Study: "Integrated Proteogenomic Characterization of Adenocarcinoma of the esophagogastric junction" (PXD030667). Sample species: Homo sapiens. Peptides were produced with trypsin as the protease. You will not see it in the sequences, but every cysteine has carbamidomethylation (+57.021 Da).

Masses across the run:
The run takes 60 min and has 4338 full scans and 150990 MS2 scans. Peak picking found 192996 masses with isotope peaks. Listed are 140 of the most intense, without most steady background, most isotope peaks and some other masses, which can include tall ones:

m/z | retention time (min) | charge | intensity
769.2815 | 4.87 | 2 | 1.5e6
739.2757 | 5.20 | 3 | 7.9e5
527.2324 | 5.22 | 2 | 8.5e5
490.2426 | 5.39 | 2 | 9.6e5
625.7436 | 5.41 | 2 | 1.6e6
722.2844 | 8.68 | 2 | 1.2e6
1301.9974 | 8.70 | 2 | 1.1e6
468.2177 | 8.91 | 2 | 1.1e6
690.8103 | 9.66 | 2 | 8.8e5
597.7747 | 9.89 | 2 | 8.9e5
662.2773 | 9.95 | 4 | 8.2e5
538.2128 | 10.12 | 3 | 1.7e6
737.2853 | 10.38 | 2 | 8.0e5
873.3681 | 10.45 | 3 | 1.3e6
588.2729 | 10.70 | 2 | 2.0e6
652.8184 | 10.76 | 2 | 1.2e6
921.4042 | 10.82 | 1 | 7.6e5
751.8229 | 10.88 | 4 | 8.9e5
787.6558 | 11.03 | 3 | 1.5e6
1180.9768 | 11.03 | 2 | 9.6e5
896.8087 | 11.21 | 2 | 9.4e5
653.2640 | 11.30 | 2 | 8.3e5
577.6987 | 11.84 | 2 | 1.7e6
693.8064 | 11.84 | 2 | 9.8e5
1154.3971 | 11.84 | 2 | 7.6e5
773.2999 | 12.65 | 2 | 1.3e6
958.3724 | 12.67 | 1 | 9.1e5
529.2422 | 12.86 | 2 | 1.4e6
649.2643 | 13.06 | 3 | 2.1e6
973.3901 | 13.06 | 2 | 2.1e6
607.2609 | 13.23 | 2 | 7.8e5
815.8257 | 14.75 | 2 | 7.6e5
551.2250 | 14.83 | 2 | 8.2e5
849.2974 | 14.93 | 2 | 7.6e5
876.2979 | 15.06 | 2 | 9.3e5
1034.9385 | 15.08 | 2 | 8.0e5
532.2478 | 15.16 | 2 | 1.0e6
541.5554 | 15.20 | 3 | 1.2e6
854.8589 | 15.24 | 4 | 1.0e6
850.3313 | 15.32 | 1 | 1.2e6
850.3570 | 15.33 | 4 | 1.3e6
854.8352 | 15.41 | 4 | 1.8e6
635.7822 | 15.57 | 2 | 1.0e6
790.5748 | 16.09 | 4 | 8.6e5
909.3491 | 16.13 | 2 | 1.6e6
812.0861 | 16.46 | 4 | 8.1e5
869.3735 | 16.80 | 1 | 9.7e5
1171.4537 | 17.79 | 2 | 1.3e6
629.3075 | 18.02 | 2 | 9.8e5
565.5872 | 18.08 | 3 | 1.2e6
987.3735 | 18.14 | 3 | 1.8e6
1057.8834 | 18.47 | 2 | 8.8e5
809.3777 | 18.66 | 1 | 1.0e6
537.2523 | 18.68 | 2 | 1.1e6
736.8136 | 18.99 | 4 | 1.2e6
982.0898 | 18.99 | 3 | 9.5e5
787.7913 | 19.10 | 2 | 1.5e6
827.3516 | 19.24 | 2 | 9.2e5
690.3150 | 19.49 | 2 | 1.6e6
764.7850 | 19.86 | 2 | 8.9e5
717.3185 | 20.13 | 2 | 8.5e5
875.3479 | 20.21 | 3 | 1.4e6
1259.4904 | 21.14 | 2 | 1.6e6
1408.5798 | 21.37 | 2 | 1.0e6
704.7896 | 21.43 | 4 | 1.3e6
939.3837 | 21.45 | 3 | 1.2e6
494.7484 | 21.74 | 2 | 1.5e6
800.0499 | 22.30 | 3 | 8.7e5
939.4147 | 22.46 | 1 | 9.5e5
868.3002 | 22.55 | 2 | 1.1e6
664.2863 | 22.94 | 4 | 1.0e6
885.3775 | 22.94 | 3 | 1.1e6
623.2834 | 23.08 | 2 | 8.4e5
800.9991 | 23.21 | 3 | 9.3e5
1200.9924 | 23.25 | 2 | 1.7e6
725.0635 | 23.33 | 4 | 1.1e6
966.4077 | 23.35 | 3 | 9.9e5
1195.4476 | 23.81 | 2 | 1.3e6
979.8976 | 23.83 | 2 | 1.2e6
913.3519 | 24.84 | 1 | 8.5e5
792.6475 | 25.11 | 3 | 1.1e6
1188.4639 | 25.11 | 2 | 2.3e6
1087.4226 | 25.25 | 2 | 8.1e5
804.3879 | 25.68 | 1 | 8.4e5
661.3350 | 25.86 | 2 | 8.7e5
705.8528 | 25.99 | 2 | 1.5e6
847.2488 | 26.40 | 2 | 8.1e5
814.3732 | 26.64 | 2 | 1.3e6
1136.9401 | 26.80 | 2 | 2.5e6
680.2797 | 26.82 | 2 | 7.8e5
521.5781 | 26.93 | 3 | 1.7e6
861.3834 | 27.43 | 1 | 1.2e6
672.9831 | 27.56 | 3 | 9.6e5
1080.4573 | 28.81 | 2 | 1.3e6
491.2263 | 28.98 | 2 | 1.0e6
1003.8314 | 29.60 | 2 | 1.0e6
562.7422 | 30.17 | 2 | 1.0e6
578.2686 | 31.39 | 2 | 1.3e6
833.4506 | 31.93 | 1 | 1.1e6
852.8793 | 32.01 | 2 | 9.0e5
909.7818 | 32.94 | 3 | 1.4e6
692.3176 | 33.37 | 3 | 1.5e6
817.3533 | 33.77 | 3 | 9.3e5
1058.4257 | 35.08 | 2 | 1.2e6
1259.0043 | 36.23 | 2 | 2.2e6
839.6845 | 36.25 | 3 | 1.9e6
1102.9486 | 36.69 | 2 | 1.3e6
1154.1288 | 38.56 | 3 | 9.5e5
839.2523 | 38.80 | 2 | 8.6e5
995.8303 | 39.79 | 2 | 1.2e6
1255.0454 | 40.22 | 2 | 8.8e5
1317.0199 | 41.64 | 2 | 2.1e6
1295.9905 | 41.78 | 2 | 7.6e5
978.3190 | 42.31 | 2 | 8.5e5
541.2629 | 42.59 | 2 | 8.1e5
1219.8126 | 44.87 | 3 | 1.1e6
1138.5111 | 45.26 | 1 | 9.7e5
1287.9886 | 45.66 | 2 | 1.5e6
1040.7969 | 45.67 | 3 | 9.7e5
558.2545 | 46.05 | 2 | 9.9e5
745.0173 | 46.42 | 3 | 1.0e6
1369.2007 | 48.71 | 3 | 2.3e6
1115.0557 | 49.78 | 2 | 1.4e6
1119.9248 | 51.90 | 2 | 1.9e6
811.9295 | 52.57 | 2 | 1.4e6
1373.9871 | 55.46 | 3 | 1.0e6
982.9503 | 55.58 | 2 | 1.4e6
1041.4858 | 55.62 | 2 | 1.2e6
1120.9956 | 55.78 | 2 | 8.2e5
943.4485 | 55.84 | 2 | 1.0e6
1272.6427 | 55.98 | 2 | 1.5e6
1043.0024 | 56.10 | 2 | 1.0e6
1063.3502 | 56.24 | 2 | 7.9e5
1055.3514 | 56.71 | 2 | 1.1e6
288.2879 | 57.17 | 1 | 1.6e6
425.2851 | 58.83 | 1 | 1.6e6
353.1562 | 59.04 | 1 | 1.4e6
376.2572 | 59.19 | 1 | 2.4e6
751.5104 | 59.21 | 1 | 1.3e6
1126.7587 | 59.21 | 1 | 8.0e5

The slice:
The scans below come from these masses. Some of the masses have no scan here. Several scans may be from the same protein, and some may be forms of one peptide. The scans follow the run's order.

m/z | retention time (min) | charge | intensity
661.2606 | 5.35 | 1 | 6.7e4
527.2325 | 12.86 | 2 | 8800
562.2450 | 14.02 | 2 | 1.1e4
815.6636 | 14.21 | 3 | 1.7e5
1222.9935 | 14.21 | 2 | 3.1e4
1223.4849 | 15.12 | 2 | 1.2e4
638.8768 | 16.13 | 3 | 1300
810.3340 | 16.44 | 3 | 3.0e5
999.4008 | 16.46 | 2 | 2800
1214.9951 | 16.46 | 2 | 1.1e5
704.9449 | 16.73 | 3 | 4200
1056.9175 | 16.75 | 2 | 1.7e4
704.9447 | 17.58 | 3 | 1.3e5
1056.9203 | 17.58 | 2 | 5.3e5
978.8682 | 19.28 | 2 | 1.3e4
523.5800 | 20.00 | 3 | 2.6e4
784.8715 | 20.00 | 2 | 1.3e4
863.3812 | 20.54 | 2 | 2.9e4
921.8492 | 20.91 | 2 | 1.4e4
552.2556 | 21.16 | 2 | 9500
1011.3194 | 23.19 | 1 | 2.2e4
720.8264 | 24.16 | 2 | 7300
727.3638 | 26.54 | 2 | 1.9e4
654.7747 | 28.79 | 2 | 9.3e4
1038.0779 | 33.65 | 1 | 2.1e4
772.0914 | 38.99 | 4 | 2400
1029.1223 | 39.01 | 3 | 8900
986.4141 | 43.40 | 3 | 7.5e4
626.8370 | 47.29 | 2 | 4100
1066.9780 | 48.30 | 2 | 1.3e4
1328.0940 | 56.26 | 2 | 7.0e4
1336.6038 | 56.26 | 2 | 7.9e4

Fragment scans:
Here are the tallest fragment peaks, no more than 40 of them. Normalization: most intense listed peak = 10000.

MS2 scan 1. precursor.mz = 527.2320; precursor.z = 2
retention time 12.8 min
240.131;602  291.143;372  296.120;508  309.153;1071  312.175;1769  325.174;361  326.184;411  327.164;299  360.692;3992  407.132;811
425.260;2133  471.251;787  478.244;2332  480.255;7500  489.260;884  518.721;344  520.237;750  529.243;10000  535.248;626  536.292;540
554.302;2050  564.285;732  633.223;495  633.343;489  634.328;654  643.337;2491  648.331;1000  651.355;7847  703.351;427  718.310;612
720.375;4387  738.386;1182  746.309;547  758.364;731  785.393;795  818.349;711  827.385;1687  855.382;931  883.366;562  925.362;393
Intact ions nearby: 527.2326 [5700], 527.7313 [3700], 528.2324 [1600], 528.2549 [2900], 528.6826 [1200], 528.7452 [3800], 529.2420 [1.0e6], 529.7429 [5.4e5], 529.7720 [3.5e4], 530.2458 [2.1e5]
Peptide: KS(ph)DPEELR
Conf.: 0.90
Protein: Golgin subfamily B member 1 (GOLGB1, Q14789)
Assignments:
mz,ion
478.244,parent-H3PO4²⁺
518.721,parent-NH3²⁺
643.337,y5
758.364,y6
827.385,y7-H3PO4
925.362,y7

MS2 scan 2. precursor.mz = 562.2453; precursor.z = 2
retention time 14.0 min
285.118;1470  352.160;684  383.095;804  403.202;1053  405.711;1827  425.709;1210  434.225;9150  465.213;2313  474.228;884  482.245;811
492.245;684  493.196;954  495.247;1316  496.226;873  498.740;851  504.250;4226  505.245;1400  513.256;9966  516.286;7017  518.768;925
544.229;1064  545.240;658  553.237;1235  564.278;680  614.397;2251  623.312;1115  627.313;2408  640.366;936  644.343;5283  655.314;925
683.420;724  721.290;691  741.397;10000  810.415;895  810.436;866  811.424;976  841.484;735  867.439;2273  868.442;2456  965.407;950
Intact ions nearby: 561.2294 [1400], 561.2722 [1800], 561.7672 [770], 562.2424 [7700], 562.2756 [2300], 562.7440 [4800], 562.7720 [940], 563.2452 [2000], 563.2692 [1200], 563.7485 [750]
Peptide: GTGS(ph)PQLNNR
Conf.: 0.99
Protein: Beta-arrestin-1 (ARRB1, P49407)
Assignments:
mz,ion
285.118,b4-H3PO4
383.095,b4
403.202,y3
405.711,y7-H3PO4²⁺
434.225,y8-H3PO4²⁺
513.256,parent-H3PO4²⁺
516.286,y4
553.237,parent-H2O²⁺
623.312,b7-H3PO4
627.313,y5-NH3
644.343,y5
721.290,b7
741.397,y6
810.415,y7-H3PO4
867.439,y8-H3PO4
868.442,y8-H3PO4 isotope
965.407,y8

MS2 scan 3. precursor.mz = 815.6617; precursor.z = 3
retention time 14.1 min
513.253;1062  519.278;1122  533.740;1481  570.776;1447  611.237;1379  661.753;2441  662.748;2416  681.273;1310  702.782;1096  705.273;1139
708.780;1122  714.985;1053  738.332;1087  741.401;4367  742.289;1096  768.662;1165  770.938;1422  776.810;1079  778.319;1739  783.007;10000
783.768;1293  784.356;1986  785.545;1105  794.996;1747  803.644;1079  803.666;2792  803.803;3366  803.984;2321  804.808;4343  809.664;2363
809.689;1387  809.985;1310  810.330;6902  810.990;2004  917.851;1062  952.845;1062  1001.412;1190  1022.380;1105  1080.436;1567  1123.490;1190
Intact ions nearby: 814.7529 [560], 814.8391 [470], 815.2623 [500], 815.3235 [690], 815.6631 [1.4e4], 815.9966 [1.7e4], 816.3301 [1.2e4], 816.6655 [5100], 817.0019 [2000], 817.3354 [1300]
Peptide: GM(ox)KDDKEEEEDGTGS(ph)PQLNNR
Conf.: 0.60
Protein: Beta-arrestin-1 (ARRB1, P49407), if the peptide is right
Assignments:
mz,ion
513.253,y10-H3PO4²⁺
533.740,y9²⁺
570.776,y11-H3PO4²⁺
611.237,y11-NH3²⁺
661.753,b11²⁺
681.273,b12-H2O²⁺
741.401,y6
783.007,parent-H3PO4³⁺
803.803,b15-H3PO4²⁺
804.808,y14-NH3²⁺
809.664,parent-H2O³⁺
809.985,parent-NH3³⁺
1123.490,y10

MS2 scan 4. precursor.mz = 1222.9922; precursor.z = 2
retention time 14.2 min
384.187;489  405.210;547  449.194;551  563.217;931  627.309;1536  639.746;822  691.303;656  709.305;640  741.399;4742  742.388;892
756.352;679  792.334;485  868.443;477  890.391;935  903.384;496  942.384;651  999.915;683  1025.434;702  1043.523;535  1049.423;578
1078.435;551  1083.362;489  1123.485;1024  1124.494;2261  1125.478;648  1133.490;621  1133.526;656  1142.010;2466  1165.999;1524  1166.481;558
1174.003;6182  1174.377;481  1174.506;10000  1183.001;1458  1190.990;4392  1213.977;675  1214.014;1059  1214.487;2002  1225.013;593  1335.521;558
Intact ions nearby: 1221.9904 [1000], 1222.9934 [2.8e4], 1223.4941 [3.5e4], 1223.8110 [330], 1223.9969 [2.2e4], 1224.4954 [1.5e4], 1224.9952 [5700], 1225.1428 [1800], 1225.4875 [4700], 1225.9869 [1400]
Peptide: GM(ox)KDDKEEEEDGTGS(ph)PQLNNR
Conf.: 0.85
Protein: Beta-arrestin-1 (ARRB1, P49407)
Assignments:
mz,ion
384.187,b4-CH4SO
563.217,b5
627.309,y5-NH3
691.303,b6
741.399,y6
756.352,b7-CH4SO
890.391,y7-H2O
1049.423,y9-NH3
1078.435,b9
1123.485,y10
1174.003,parent-H3PO4²⁺
1174.506,parent-H3PO4²⁺ isotope
1190.990,parent-CH4SO²⁺
1213.977,parent-H2O²⁺
1214.487,parent-NH3²⁺

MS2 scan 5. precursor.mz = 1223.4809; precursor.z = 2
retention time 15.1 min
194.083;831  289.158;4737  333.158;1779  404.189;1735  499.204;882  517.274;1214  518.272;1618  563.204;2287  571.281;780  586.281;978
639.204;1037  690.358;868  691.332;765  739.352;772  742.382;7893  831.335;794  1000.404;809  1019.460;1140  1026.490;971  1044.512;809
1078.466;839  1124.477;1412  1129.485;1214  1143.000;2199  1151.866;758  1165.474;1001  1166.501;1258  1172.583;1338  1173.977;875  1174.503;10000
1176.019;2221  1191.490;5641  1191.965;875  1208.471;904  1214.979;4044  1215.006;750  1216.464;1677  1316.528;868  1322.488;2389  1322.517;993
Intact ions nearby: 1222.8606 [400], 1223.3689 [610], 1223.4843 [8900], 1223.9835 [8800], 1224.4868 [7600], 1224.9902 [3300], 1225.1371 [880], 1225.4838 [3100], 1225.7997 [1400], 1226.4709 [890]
Peptide: none found

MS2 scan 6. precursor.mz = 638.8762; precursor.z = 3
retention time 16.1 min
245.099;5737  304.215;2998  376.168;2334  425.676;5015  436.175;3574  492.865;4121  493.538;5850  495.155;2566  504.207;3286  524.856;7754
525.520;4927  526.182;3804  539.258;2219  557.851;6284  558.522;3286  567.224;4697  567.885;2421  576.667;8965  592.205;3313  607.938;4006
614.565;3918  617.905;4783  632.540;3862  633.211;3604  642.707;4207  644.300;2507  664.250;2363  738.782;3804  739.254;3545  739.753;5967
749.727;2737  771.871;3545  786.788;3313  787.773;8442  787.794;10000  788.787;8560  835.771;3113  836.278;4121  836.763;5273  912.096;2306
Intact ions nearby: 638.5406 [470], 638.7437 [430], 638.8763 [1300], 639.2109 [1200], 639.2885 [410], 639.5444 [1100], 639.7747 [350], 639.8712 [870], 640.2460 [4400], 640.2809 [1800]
Peptide: no reliable match

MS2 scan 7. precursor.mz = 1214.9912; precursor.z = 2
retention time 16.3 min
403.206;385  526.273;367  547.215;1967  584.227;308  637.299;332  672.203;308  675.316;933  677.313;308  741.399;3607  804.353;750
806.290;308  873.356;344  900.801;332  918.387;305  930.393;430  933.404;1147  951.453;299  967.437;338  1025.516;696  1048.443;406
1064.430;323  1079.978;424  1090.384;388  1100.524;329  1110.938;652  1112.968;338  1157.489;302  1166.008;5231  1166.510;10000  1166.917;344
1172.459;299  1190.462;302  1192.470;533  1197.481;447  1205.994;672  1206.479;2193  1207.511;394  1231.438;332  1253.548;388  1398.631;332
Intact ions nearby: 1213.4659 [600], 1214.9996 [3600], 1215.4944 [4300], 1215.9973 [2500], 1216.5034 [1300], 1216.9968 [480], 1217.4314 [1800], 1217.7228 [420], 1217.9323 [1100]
Against scan 4, the neutral mass is about 16.00 Da lighter. Shared peaks include that scan's y6. Moved by the same mass: scan 4's b5 to 547.215, b6 to 675.316.
Peptide: GMKDDKEEEEDGTGS(ph)PQLNNR
Conf.: 0.85
Other candidates: GMKDDKEEEEDGT(ph)GSPQLNNR, probability 0.05
Localization is not certain.
Protein: Beta-arrestin-1 (ARRB1, P49407)
Assignments, assuming the first:
mz,ion
403.206,y3
547.215,b5
675.316,b6
741.399,y6
804.353,b7
933.404,b8
1025.516,y10-H3PO4
1048.443,y9-H2O
1166.008,parent-H3PO4²⁺
1166.510,parent-H3PO4²⁺ isotope
1205.994,parent-H2O²⁺
1206.479,parent-NH3²⁺
1398.631,y13-H3PO4

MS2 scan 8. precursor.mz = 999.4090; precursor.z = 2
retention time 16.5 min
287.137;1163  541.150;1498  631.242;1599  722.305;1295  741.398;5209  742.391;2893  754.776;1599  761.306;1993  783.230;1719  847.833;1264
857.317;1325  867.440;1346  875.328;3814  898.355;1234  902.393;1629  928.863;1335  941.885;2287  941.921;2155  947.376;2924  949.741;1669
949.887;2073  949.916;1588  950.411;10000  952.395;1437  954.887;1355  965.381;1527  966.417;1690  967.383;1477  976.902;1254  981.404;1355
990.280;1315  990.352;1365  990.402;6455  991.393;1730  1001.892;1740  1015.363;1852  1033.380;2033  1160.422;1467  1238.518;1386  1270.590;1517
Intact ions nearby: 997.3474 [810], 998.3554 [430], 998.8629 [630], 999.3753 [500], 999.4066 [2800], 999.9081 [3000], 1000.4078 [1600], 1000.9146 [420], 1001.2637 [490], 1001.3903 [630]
Peptide: DKEEEEDGTGS(ph)PQLNNR
Conf.: 0.75
Protein: Beta-arrestin-1 (ARRB1, P49407), if the peptide is right
Assignments:
mz,ion
741.398,y6
857.317,b7-H2O
867.440,y8-H3PO4
875.328,b7
941.885,y16²⁺
950.411,parent-H3PO4²⁺
990.402,parent-H2O²⁺
1033.380,b9
1238.518,y11

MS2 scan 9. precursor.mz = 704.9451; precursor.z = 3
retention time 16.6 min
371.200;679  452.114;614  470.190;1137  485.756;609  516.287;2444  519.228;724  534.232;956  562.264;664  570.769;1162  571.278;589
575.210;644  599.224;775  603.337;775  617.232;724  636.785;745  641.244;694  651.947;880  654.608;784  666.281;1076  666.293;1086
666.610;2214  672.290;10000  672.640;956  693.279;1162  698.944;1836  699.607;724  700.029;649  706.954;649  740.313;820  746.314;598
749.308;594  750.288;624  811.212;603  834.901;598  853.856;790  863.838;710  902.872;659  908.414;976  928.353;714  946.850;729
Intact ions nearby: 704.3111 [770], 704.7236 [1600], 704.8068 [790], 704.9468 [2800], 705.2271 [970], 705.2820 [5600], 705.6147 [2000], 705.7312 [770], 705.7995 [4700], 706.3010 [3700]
Peptide: DDKEEEEDGTGS(ph)PQLNNR
Conf.: 0.85
Other candidates: DDKEEEEDGT(ph)GSPQLNNR, probability 0.05
Localization is not certain.
Protein: Beta-arrestin-1 (ARRB1, P49407)
Assignments, assuming the first:
mz,ion
371.200,y6²⁺
470.190,b4-H2O
516.287,y4
570.769,y11-H3PO4²⁺
599.224,b5-H2O
617.232,b5
666.610,y17³⁺
672.290,parent-H3PO4³⁺
698.944,parent-H2O³⁺
750.288,b14-H3PO4²⁺
863.838,b16-H3PO4²⁺
908.414,y7

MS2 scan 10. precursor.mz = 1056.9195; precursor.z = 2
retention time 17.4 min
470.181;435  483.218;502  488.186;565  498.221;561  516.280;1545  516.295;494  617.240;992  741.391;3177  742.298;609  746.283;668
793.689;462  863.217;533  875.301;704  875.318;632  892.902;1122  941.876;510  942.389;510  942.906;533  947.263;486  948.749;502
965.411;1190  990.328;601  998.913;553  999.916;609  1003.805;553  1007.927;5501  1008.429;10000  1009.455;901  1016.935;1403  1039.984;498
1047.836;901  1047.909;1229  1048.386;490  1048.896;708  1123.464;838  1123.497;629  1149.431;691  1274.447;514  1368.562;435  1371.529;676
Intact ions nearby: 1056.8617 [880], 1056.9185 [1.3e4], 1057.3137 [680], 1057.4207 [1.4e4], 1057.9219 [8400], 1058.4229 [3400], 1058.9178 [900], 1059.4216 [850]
Compared with scan 2, the neutral mass is about 989.35 Da heavier. Recurring here: that scan's y4, y6 and y8.
Peptide: DDKEEEEDGTGS(ph)PQLNNR
Conf.: 0.98
Protein: Beta-arrestin-1 (ARRB1, P49407)
Assignments:
mz,ion
470.181,b4-H2O
488.186,b4
516.295,y4
617.240,b5
741.391,y6
746.283,b6
875.318,b7
892.902,y16-H3PO4²⁺
941.876,y16²⁺
965.411,y8
990.328,b8
1007.927,parent-H3PO4²⁺
1008.429,parent-H3PO4²⁺ isotope
1047.909,parent-H2O²⁺
1048.386,parent-NH3²⁺
1048.896,parent-NH3²⁺ isotope
1123.497,y10
1274.447,b12-H3PO4
1371.529,b13-H3PO4

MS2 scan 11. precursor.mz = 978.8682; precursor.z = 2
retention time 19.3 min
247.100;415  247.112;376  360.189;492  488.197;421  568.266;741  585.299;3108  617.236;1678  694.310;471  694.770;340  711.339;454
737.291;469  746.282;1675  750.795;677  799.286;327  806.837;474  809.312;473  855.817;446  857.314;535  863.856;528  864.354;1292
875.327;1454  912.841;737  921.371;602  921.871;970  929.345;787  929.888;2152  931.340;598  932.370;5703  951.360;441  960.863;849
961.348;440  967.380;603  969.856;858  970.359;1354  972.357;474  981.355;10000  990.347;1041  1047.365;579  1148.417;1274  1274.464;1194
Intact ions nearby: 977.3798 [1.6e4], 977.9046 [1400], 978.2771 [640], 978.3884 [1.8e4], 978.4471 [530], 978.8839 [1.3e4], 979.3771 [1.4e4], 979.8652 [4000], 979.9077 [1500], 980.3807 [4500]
Relative to scan 10, the neutral mass is about 156.10 Da lighter. Recurring here: scan 10's b4, b5, b6, b7 and b8. Moved by the same mass: that scan's y4 to 360.189 (y3 here), y6 to 585.299 (y5 here), y8 to 809.312 (y7 here), y10 to 967.380 (y9 here).
Peptide: DDKEEEEDGTGS(ph)PQLNN
Conf.: 0.99
Protein: Beta-arrestin-1 (ARRB1, P49407)
Assignments:
mz,ion
247.100,y2
360.189,y3
488.197,b4
568.266,y5-NH3
585.299,y5
617.236,b5
711.339,y7-H3PO4
746.282,b6
799.286,b14²⁺
806.837,b15-H3PO4²⁺
809.312,y7
855.817,b15²⁺
857.314,b7-H2O
863.856,y15²⁺
875.327,b7
912.841,b16²⁺
921.371,y16²⁺
921.871,y16²⁺ isotope
929.888,parent-H3PO4²⁺
967.380,y9
969.856,parent-H2O²⁺
970.359,parent-NH3²⁺
972.357,b8-H2O
990.347,b8
1047.365,b9
1148.417,b10
1274.464,b12-H3PO4

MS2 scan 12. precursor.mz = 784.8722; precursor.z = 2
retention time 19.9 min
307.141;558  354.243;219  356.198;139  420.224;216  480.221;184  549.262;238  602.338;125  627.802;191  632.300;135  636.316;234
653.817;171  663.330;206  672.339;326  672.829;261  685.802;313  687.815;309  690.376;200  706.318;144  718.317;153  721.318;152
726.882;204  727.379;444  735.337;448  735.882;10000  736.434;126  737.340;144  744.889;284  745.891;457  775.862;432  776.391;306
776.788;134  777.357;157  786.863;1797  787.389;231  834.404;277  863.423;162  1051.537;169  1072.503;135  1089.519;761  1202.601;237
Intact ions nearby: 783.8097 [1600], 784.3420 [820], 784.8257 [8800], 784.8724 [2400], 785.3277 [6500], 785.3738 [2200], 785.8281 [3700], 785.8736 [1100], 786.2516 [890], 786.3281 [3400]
Peptide: KAS(ph)LPEKGEEICK
Conf.: 0.99
Protein: Cysteinyl leukotriene receptor 1 (CYSLTR1, Q9Y271)
Assignments:
mz,ion
307.141,y2
420.224,y3
480.221,b4
549.262,y4
636.316,y11-H3PO4²⁺
706.318,b6
735.337,y6
735.882,parent-H3PO4²⁺
736.434,b7-H3PO4
775.862,parent-H2O²⁺
834.404,b7
863.423,y7
1051.537,b10-H3PO4
1072.503,y9-NH3
1089.519,y9
1202.601,y10

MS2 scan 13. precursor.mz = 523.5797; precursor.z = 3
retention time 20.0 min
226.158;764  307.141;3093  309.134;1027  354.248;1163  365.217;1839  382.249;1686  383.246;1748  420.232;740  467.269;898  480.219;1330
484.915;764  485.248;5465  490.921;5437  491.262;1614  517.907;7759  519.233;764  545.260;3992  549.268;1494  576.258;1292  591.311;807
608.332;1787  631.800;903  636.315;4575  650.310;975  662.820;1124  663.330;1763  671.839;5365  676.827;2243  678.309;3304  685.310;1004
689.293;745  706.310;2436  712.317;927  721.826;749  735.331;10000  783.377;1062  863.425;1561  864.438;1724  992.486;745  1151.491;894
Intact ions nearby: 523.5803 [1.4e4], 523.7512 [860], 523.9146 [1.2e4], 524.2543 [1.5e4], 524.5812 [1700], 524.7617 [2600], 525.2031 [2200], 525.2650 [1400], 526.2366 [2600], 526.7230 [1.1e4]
The same neutral mass as scan 12, in a different charge state and at about the same time. Recurring here: that scan's b4, b6, y2, y3, y4, y6 and y7.
Peptide: KAS(ph)LPEKGEEICK
Conf.: 0.99
Protein: Cysteinyl leukotriene receptor 1 (CYSLTR1, Q9Y271)
Assignments:
mz,ion
307.141,y2
382.249,b4-H3PO4
420.232,y3
480.219,b4
490.921,parent-H3PO4³⁺
517.907,parent-NH3³⁺
545.260,y9²⁺
549.268,y4
608.332,b6-H3PO4
631.800,b11²⁺
636.315,y11-H3PO4²⁺
662.820,b12-H3PO4²⁺
671.839,y12-H3PO4²⁺
678.309,y5
685.310,y11²⁺
689.293,b6-NH3
706.310,b6
712.317,y12-NH3²⁺
735.331,y6
863.425,y7
992.486,y8

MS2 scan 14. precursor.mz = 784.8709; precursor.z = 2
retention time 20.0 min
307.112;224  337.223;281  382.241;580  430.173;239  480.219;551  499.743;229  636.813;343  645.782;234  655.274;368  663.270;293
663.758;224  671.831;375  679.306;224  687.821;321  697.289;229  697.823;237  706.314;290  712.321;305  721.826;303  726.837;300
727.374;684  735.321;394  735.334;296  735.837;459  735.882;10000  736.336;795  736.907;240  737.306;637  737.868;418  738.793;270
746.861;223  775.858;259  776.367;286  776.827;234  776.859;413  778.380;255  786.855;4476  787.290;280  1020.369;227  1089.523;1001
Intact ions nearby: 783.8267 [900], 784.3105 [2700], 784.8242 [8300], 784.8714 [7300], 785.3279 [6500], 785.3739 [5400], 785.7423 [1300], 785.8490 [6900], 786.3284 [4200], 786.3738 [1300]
The same precursor as scan 12 and at about the same time. Recurring here: scan 12's b4, b6, y6 and y9.
Peptide: KAS(ph)LPEKGEEICK
Conf.: 0.90
Protein: Cysteinyl leukotriene receptor 1 (CYSLTR1, Q9Y271)
Assignments:
mz,ion
382.241,b4-H3PO4
480.219,b4
671.831,y12-H3PO4²⁺
706.314,b6
712.321,y12-NH3²⁺
735.334,y6
735.882,parent-H3PO4²⁺
775.858,parent-H2O²⁺
776.367,parent-NH3²⁺
1089.523,y9

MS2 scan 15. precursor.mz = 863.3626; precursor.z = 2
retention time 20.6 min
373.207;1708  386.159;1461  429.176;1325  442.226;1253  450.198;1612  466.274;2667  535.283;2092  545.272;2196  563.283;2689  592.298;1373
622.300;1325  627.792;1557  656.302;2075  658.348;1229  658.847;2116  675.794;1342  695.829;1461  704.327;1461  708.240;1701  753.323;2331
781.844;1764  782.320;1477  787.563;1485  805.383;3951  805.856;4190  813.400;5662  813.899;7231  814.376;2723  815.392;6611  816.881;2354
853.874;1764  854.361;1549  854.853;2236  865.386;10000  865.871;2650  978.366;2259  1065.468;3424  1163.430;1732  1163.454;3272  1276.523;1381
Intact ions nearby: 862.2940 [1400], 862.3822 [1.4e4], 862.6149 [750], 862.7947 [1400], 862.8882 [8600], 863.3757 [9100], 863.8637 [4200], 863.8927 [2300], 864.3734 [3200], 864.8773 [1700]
Peptide: YGQTLGQAQAHS(ph)QEQ
Conf.: 0.80
Protein: Far upstream element-binding protein 3 (FUBP3, Q96I24), if the peptide is right
Assignments:
mz,ion
450.198,b4
545.272,b5-H2O
563.283,b5
704.327,y13-H3PO4²⁺
708.240,y5
753.323,y13²⁺
781.844,y14²⁺
814.376,parent-H3PO4²⁺
854.361,parent-H2O²⁺
854.853,parent-NH3²⁺
978.366,y8
1065.468,y10-H3PO4
1163.454,y10
1276.523,y11

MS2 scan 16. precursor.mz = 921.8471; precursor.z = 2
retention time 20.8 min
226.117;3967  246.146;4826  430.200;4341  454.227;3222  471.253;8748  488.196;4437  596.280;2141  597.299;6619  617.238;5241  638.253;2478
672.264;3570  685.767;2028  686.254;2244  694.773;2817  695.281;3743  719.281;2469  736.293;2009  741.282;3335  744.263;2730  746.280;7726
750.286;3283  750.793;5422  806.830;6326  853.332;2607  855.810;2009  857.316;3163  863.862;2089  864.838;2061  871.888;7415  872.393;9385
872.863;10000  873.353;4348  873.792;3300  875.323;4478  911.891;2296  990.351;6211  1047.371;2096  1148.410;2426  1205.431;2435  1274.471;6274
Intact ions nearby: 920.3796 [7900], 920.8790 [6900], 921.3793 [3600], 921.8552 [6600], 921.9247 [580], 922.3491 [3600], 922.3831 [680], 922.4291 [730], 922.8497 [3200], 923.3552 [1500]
Against scan 11, the neutral mass is about 114.04 Da lighter. The peaks in common include scan 11's b4, b5, b6, b7, b8, b9, b10 and b15²⁺. Moved by the same mass, divided by the ion's charge: scan 11's y3 to 246.146 (y2 here), y5 to 471.253 (y4 here), y7 to 695.281 (y6 here), y9 to 853.332 (y8 here), y15²⁺ to 806.830 (y14²⁺ here).
Peptide: DDKEEEEDGTGS(ph)PQLN
Conf.: 0.99
Protein: Beta-arrestin-1 (ARRB1, P49407)
Assignments:
mz,ion
226.117,internal-PQ
246.146,y2
454.227,y4-NH3
471.253,y4
488.196,b4
597.299,y6-H3PO4
617.238,b5
638.253,y5
686.254,b13-H3PO4²⁺
695.281,y6
746.280,b6
750.286,b14-H3PO4²⁺
750.793,b14-H3PO4²⁺ isotope
806.830,y14²⁺
853.332,y8
855.810,b15²⁺
857.316,b7-H2O
872.863,parent-H3PO4²⁺
875.323,b7
990.351,b8
1047.371,b9
1148.410,b10
1205.431,b11
1274.471,b12-H3PO4

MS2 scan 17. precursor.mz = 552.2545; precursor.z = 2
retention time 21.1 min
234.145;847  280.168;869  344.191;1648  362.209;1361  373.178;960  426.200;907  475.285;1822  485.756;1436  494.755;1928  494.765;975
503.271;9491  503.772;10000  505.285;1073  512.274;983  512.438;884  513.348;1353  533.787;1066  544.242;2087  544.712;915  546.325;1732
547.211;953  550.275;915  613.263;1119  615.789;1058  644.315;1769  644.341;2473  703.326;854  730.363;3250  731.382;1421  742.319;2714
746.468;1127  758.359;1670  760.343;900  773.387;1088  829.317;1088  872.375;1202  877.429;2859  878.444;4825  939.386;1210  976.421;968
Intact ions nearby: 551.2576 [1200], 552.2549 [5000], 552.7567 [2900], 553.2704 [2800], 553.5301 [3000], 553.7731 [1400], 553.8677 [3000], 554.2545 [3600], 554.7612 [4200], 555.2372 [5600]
Peptide: KFS(ph)DAIQSK
Conf.: 0.99
Protein: Golgin subfamily B member 1 (GOLGB1, Q14789)
Assignments:
mz,ion
234.145,y2
344.191,y3-H2O
362.209,y3
475.285,y4
503.271,parent-H3PO4²⁺
503.772,parent-H3PO4²⁺ isotope
546.325,y5
644.341,b6-H3PO4
730.363,y7-H3PO4
742.319,b6
939.386,b8-H2O

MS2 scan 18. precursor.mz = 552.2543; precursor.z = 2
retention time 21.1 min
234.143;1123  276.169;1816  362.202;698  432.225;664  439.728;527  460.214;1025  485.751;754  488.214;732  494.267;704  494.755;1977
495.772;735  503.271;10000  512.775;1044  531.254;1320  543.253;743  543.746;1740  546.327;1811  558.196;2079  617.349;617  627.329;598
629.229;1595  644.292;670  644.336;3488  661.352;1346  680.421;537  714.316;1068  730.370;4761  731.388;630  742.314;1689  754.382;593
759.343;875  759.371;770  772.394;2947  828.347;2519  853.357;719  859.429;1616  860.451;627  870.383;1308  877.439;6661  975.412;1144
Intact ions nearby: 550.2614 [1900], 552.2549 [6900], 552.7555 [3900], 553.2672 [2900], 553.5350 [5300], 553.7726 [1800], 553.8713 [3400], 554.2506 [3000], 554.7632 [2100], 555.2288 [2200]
The same precursor as scan 17 and at about the same time. Recurring here: that scan's b6, y2, y3 and y5.
Peptide: KFS(ph)DAIQSK
Conf.: 0.99
Protein: Golgin subfamily B member 1 (GOLGB1, Q14789)
Assignments:
mz,ion
234.143,y2
276.169,b2
362.202,y3
460.214,b4-H3PO4
488.214,y8²⁺
503.271,parent-H3PO4²⁺
531.254,b5-H3PO4
543.253,parent-H2O²⁺
543.746,parent-NH3²⁺
546.327,y5
558.196,b4
629.229,b5
644.336,b6-H3PO4
661.352,y6
714.316,a6
730.370,y7-H3PO4
742.314,b6
772.394,b7-H3PO4
828.347,y7
853.357,b7-NH3
859.429,b8-H3PO4
870.383,b7
877.439,y8-H3PO4
975.412,y8

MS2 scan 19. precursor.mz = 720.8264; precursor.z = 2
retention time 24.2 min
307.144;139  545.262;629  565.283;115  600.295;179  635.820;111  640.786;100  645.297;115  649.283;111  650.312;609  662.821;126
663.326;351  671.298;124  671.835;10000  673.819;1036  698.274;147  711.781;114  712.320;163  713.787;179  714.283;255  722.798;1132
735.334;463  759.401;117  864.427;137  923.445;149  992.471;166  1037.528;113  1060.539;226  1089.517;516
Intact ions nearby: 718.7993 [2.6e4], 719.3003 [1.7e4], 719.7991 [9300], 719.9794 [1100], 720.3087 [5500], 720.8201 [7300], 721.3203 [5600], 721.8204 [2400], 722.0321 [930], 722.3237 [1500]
Relative to scan 13, this peptide measures about 128.08 Da lighter. The peaks in common include scan 13's y2, y6, y8 and y9²⁺.
Peptide: AS(ph)LPEKGEEICK
Conf.: 0.90
Protein: Cysteinyl leukotriene receptor 1 (CYSLTR1, Q9Y271)
Assignments:
mz,ion
307.144,y2
545.262,y9²⁺
671.835,parent-H3PO4²⁺
712.320,parent-NH3²⁺
735.334,y6
923.445,b9-H3PO4
992.471,y8
1089.517,y9

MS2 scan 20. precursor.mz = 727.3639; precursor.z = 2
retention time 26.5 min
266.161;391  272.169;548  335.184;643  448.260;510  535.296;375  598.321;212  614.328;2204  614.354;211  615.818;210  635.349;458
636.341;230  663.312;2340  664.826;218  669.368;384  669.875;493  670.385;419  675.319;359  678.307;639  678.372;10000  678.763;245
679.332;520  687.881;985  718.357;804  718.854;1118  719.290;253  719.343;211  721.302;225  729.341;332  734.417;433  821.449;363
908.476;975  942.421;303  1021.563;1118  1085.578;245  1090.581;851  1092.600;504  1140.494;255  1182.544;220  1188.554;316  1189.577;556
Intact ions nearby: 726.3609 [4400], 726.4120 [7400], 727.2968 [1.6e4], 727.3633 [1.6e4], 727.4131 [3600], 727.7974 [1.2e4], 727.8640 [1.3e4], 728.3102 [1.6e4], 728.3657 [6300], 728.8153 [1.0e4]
Peptide: KHS(ph)LSSVTYVPR
Conf.: 0.99
Protein: Cysteinyl leukotriene receptor 1 (CYSLTR1, Q9Y271)
Assignments:
mz,ion
266.161,b2
272.169,y2
335.184,b3-H3PO4
448.260,b4-H3PO4
535.296,b5-H3PO4
614.328,y11-H3PO4²⁺
635.349,y5
663.312,y11²⁺
678.372,parent-H3PO4²⁺
718.357,parent-H2O²⁺
718.854,parent-NH3²⁺
734.417,y6
821.449,y7
908.476,y8
1021.563,y9
1090.581,y10-H3PO4
1182.544,b10
1188.554,y10

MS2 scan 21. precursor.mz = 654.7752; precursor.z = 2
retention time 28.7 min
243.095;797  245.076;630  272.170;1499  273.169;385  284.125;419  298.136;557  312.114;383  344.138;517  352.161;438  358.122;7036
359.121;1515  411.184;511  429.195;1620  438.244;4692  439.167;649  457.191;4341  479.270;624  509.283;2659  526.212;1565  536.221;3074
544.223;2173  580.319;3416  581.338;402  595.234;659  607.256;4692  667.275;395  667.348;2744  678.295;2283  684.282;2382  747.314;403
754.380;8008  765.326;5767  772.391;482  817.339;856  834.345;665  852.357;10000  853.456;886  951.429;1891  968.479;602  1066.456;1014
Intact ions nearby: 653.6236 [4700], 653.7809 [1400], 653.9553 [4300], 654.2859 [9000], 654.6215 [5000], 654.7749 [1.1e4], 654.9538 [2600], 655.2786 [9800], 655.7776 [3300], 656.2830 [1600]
Peptide: (ac)-AEDVSSAAPS(ph)PR
Conf.: 0.99
Protein: Telomeric repeat-binding factor 1 (TERF1, P54274)
Assignments:
mz,ion
243.095,b2
245.076,internal-ED
272.170,y2
358.122,b3
429.195,a4
438.244,y4-H3PO4
439.167,y3
457.191,b4
509.283,y5-H3PO4
526.212,b5-H2O
536.221,y4
544.223,b5
580.319,y6-H3PO4
607.256,y5
667.348,y7-H3PO4
678.295,y6
684.282,b7-H2O
747.314,y7-H2O
754.380,y8-H3PO4
765.326,y7
834.345,y8-H2O
852.357,y8
853.456,y9-H3PO4
951.429,y9
968.479,y10-H3PO4
1066.456,y10

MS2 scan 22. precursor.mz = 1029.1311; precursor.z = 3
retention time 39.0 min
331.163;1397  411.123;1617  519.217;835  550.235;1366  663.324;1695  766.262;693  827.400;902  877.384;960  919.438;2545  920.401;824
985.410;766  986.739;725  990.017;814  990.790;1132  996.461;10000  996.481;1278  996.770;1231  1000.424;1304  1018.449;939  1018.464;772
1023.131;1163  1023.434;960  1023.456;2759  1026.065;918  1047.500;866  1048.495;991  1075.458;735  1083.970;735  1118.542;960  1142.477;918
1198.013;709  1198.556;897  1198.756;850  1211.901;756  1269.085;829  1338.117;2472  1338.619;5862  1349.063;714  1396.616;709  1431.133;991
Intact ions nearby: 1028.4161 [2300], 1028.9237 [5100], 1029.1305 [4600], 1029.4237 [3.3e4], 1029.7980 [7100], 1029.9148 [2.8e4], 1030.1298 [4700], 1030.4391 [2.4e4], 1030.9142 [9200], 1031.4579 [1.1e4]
Peptide: KS(ph)DPEELREPQQSFSEAQQQLCNTR
Conf.: 0.85
Protein: Golgin subfamily B member 1 (GOLGB1, Q14789)
Assignments:
mz,ion
411.123,b3
550.235,y4
663.324,y5
766.262,b6
827.400,b14-H3PO4²⁺
919.438,y7
996.461,parent-H3PO4³⁺
1023.131,parent-H2O³⁺
1023.456,parent-NH3³⁺
1047.500,y8
1048.495,y8 isotope
1075.458,b18-NH3²⁺
1083.970,b18²⁺
1118.542,y9
1338.117,y22²⁺
1338.619,y22²⁺ isotope
1396.616,b23-H2O²⁺

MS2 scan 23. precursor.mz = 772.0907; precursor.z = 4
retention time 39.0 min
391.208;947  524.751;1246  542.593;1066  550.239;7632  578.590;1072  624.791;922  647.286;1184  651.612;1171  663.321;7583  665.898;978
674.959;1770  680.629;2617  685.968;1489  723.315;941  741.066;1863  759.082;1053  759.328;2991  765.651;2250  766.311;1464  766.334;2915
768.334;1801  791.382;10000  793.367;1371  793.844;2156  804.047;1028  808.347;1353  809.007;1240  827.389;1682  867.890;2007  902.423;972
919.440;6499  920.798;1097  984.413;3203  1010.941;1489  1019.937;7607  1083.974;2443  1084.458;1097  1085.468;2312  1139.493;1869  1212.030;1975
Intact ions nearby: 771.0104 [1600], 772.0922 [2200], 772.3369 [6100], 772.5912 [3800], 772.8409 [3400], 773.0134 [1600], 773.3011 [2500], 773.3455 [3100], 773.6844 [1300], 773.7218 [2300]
The same neutral mass as scan 22, at another charge and at about the same time. Shared peaks include scan 22's b18²⁺, y4, y5 and y7.
Peptide: KS(ph)DPEELREPQQSFSEAQQQLCNTR
Conf.: 0.85
Protein: Golgin subfamily B member 1 (GOLGB1, Q14789)
Assignments:
mz,ion
550.239,y4
663.321,y5
759.328,b12²⁺
791.382,y6
793.844,b13-H2O²⁺
808.347,b20³⁺
827.389,b14-H3PO4²⁺
902.423,y7-NH3
919.440,y7
984.413,b16²⁺
1010.941,b17-H2O²⁺
1019.937,b17²⁺
1083.974,b18²⁺
1139.493,b19-NH3²⁺
1212.030,b20²⁺

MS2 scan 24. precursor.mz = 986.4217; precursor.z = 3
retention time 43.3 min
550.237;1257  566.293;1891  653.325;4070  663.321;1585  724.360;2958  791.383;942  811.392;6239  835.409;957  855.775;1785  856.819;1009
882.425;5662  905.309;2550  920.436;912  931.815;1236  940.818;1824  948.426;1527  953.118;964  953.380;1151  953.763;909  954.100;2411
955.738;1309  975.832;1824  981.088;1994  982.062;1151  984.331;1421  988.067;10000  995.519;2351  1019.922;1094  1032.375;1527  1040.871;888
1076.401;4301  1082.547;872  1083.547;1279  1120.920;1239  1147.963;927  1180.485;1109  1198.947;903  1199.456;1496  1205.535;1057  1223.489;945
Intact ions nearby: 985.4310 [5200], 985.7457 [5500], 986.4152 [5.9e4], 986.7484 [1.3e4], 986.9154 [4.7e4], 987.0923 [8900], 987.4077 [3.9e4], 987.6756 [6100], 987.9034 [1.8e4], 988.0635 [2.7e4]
Peptide: S(ph)DPEELREPQQSFSEAQQQLCNTR
Conf.: 0.45
Other candidates: SDPEELREPQQSFS(ph)EAQQQLCNTR, probability 0.10; SDPEELREPQQS(ph)FSEAQQQLCNTR, probability 0.05
Localization is not certain.
Protein: Golgin subfamily B member 1 (GOLGB1, Q14789), if the peptide is right
Assignments, assuming the first:
mz,ion
550.237,y4
663.321,y5
791.383,y6
953.763,parent-H3PO4³⁺
954.100,parent-H3PO4³⁺ isotope
1019.922,b17²⁺
1147.963,b19²⁺

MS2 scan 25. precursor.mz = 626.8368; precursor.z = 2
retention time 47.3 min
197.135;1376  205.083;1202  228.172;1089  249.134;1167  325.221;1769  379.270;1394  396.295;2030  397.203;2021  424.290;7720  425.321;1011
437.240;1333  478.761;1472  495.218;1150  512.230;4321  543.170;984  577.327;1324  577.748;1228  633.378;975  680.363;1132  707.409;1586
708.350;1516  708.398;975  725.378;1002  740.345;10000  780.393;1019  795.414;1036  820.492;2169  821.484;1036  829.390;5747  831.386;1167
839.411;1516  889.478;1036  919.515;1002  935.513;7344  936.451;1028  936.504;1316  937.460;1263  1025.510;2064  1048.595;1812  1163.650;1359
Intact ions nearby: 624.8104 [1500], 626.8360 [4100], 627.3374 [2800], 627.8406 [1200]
Peptide: VKPVVS(ph)QFLR
Conf.: 0.90
Protein: Fatty acid desaturase 6 (FADS6, Q8N9I5)
Assignments:
mz,ion
325.221,b3
396.295,a4
424.290,b4
829.390,y6
1025.510,y8

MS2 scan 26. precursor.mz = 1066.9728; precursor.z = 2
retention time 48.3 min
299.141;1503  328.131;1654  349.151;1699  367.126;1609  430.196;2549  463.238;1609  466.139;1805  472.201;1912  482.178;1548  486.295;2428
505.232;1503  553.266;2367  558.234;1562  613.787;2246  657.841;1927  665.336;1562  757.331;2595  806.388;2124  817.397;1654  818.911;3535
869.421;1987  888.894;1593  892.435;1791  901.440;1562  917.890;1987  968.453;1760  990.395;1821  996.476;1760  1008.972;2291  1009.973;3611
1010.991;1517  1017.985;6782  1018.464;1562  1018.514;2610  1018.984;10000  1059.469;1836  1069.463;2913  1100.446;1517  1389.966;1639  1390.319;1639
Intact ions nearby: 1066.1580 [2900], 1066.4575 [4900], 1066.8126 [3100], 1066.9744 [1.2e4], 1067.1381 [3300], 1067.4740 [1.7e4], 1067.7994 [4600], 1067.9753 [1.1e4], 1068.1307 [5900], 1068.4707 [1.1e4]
Peptide: no confident match

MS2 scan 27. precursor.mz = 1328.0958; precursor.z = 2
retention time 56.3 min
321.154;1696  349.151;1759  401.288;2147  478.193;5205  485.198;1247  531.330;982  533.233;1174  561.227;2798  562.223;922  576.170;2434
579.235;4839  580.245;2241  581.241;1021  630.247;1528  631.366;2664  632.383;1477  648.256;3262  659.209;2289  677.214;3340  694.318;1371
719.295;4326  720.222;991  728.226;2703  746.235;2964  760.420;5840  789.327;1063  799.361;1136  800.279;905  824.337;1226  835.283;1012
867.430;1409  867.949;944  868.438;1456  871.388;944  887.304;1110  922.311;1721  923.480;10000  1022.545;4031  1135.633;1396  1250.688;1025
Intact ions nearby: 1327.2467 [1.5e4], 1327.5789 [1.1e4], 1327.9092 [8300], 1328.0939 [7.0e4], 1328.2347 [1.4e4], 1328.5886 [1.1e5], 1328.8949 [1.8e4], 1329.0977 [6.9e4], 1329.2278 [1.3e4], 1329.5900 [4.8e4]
Peptide: (pyro)-QAS(ph)PETSASPDGSQNLVYETELLR
Conf.: 0.90
Protein: Golgin subfamily B member 1 (GOLGB1, Q14789)
Assignments:
mz,ion
349.151,b4-H3PO4
401.288,y3
478.193,b5-H3PO4
485.198,internal-PDGSQ
576.170,b5
579.235,b6-H3PO4
631.366,y5
659.209,b6-H2O
677.214,b6
746.235,b7-H2O
760.420,y6
824.337,b9-H3PO4
835.283,b8
867.430,y15²⁺
922.311,b9
923.480,y7
1022.545,y8
1135.633,y9

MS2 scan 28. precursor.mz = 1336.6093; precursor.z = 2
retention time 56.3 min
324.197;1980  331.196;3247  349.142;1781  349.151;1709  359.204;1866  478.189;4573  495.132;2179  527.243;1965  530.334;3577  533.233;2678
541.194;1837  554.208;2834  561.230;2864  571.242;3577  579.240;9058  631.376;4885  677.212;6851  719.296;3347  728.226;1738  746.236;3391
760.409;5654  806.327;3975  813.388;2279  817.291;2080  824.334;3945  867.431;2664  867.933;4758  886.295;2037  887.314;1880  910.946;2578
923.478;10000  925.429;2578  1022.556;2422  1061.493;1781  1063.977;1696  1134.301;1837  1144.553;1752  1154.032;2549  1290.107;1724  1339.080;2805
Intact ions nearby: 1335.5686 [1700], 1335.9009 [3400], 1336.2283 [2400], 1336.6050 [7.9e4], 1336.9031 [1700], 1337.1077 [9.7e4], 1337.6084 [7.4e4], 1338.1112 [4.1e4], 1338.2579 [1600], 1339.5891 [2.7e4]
Peptide: QASPETSAS(ph)PDGSQNLVYETELLR
Conf.: 0.35
Other candidates: QAS(ph)PETSASPDGSQNLVYETELLR, probability 0.20; QASPETS(ph)ASPDGSQNLVYETELLR, probability 0.15; QASPET(ph)SASPDGSQNLVYETELLR, probability 0.10
Localization is not certain.
Protein: Golgin subfamily B member 1 (GOLGB1, Q14789)
Assignments, assuming the first:
mz,ion
530.334,y4
631.376,y5
760.409,y6
867.431,y15²⁺
867.933,y15²⁺ isotope
923.478,y7
1022.556,y8
1144.553,y21-H3PO4²⁺

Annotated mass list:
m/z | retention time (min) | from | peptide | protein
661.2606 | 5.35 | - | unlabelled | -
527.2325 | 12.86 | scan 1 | KS(ph)DPEELR | GOLGB1
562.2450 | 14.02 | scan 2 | GTGS(ph)PQLNNR | ARRB1
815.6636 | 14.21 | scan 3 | GM(ox)KDDKEEEEDGTGS(ph)PQLNNR (uncertain) | ARRB1, if the peptide is right
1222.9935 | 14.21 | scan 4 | GM(ox)KDDKEEEEDGTGS(ph)PQLNNR | ARRB1
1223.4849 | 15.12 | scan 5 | unlabelled | -
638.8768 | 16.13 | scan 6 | unlabelled | -
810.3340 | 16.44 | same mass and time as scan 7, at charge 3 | GMKDDKEEEEDGTGS(ph)PQLNNR (site uncertain) | ARRB1
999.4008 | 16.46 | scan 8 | DKEEEEDGTGS(ph)PQLNNR (uncertain) | ARRB1, if the peptide is right
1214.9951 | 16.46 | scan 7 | GMKDDKEEEEDGTGS(ph)PQLNNR (site uncertain) | ARRB1
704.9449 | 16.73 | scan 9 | DDKEEEEDGTGS(ph)PQLNNR (site uncertain) | ARRB1
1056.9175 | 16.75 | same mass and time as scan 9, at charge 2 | DDKEEEEDGTGS(ph)PQLNNR (site uncertain) | ARRB1
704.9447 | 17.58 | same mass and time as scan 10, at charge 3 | DDKEEEEDGTGS(ph)PQLNNR | ARRB1
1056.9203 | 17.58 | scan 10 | DDKEEEEDGTGS(ph)PQLNNR | ARRB1
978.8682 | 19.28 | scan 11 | DDKEEEEDGTGS(ph)PQLNN | ARRB1
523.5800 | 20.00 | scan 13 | KAS(ph)LPEKGEEICK | CYSLTR1
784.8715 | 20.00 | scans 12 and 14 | KAS(ph)LPEKGEEICK | CYSLTR1
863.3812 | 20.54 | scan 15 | YGQTLGQAQAHS(ph)QEQ (uncertain) | FUBP3, if the peptide is right
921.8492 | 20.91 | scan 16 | DDKEEEEDGTGS(ph)PQLN | ARRB1
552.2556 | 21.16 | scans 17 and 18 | KFS(ph)DAIQSK | GOLGB1
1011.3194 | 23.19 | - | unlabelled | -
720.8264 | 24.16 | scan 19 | AS(ph)LPEKGEEICK | CYSLTR1
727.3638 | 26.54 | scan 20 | KHS(ph)LSSVTYVPR | CYSLTR1
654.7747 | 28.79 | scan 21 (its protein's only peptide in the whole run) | (ac)-AEDVSSAAPS(ph)PR | TERF1 (rests on one peptide)
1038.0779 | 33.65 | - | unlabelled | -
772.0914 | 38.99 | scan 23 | KS(ph)DPEELREPQQSFSEAQQQLCNTR | GOLGB1
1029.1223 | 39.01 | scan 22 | KS(ph)DPEELREPQQSFSEAQQQLCNTR | GOLGB1
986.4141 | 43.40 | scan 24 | S(ph)DPEELREPQQSFSEAQQQLCNTR (only a guess) | GOLGB1, if the peptide is right
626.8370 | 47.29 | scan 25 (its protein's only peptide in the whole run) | VKPVVS(ph)QFLR | FADS6 (rests on one peptide)
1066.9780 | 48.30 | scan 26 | unlabelled | -
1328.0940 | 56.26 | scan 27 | (pyro)-QAS(ph)PETSASPDGSQNLVYETELLR | GOLGB1
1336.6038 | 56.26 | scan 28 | QASPETSAS(ph)PDGSQNLVYETELLR (site uncertain) | GOLGB1

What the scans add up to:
- Scans 1, 17, 18, 22, 23, 27 and 28: 4 peptides of Golgin subfamily B member 1 (GOLGB1, Q14789). These scans cover residues 2214-2222, 3008-3031 and 3123-3147 of its 3259 residues. Scan 24 may belong here too.
- Scans 2, 4, 7, 9, 10, 11 and 16: 5 peptides of Beta-arrestin-1 (ARRB1, P49407). These scans cover residues 398-418 of its 418 residues. Scans 3 and 8 may belong here too.
- Scans 12, 13, 14, 19 and 20: 3 peptides of Cysteinyl leukotriene receptor 1 (CYSLTR1, Q9Y271). These scans cover residues 311-322 and 324-336 of its 337 residues.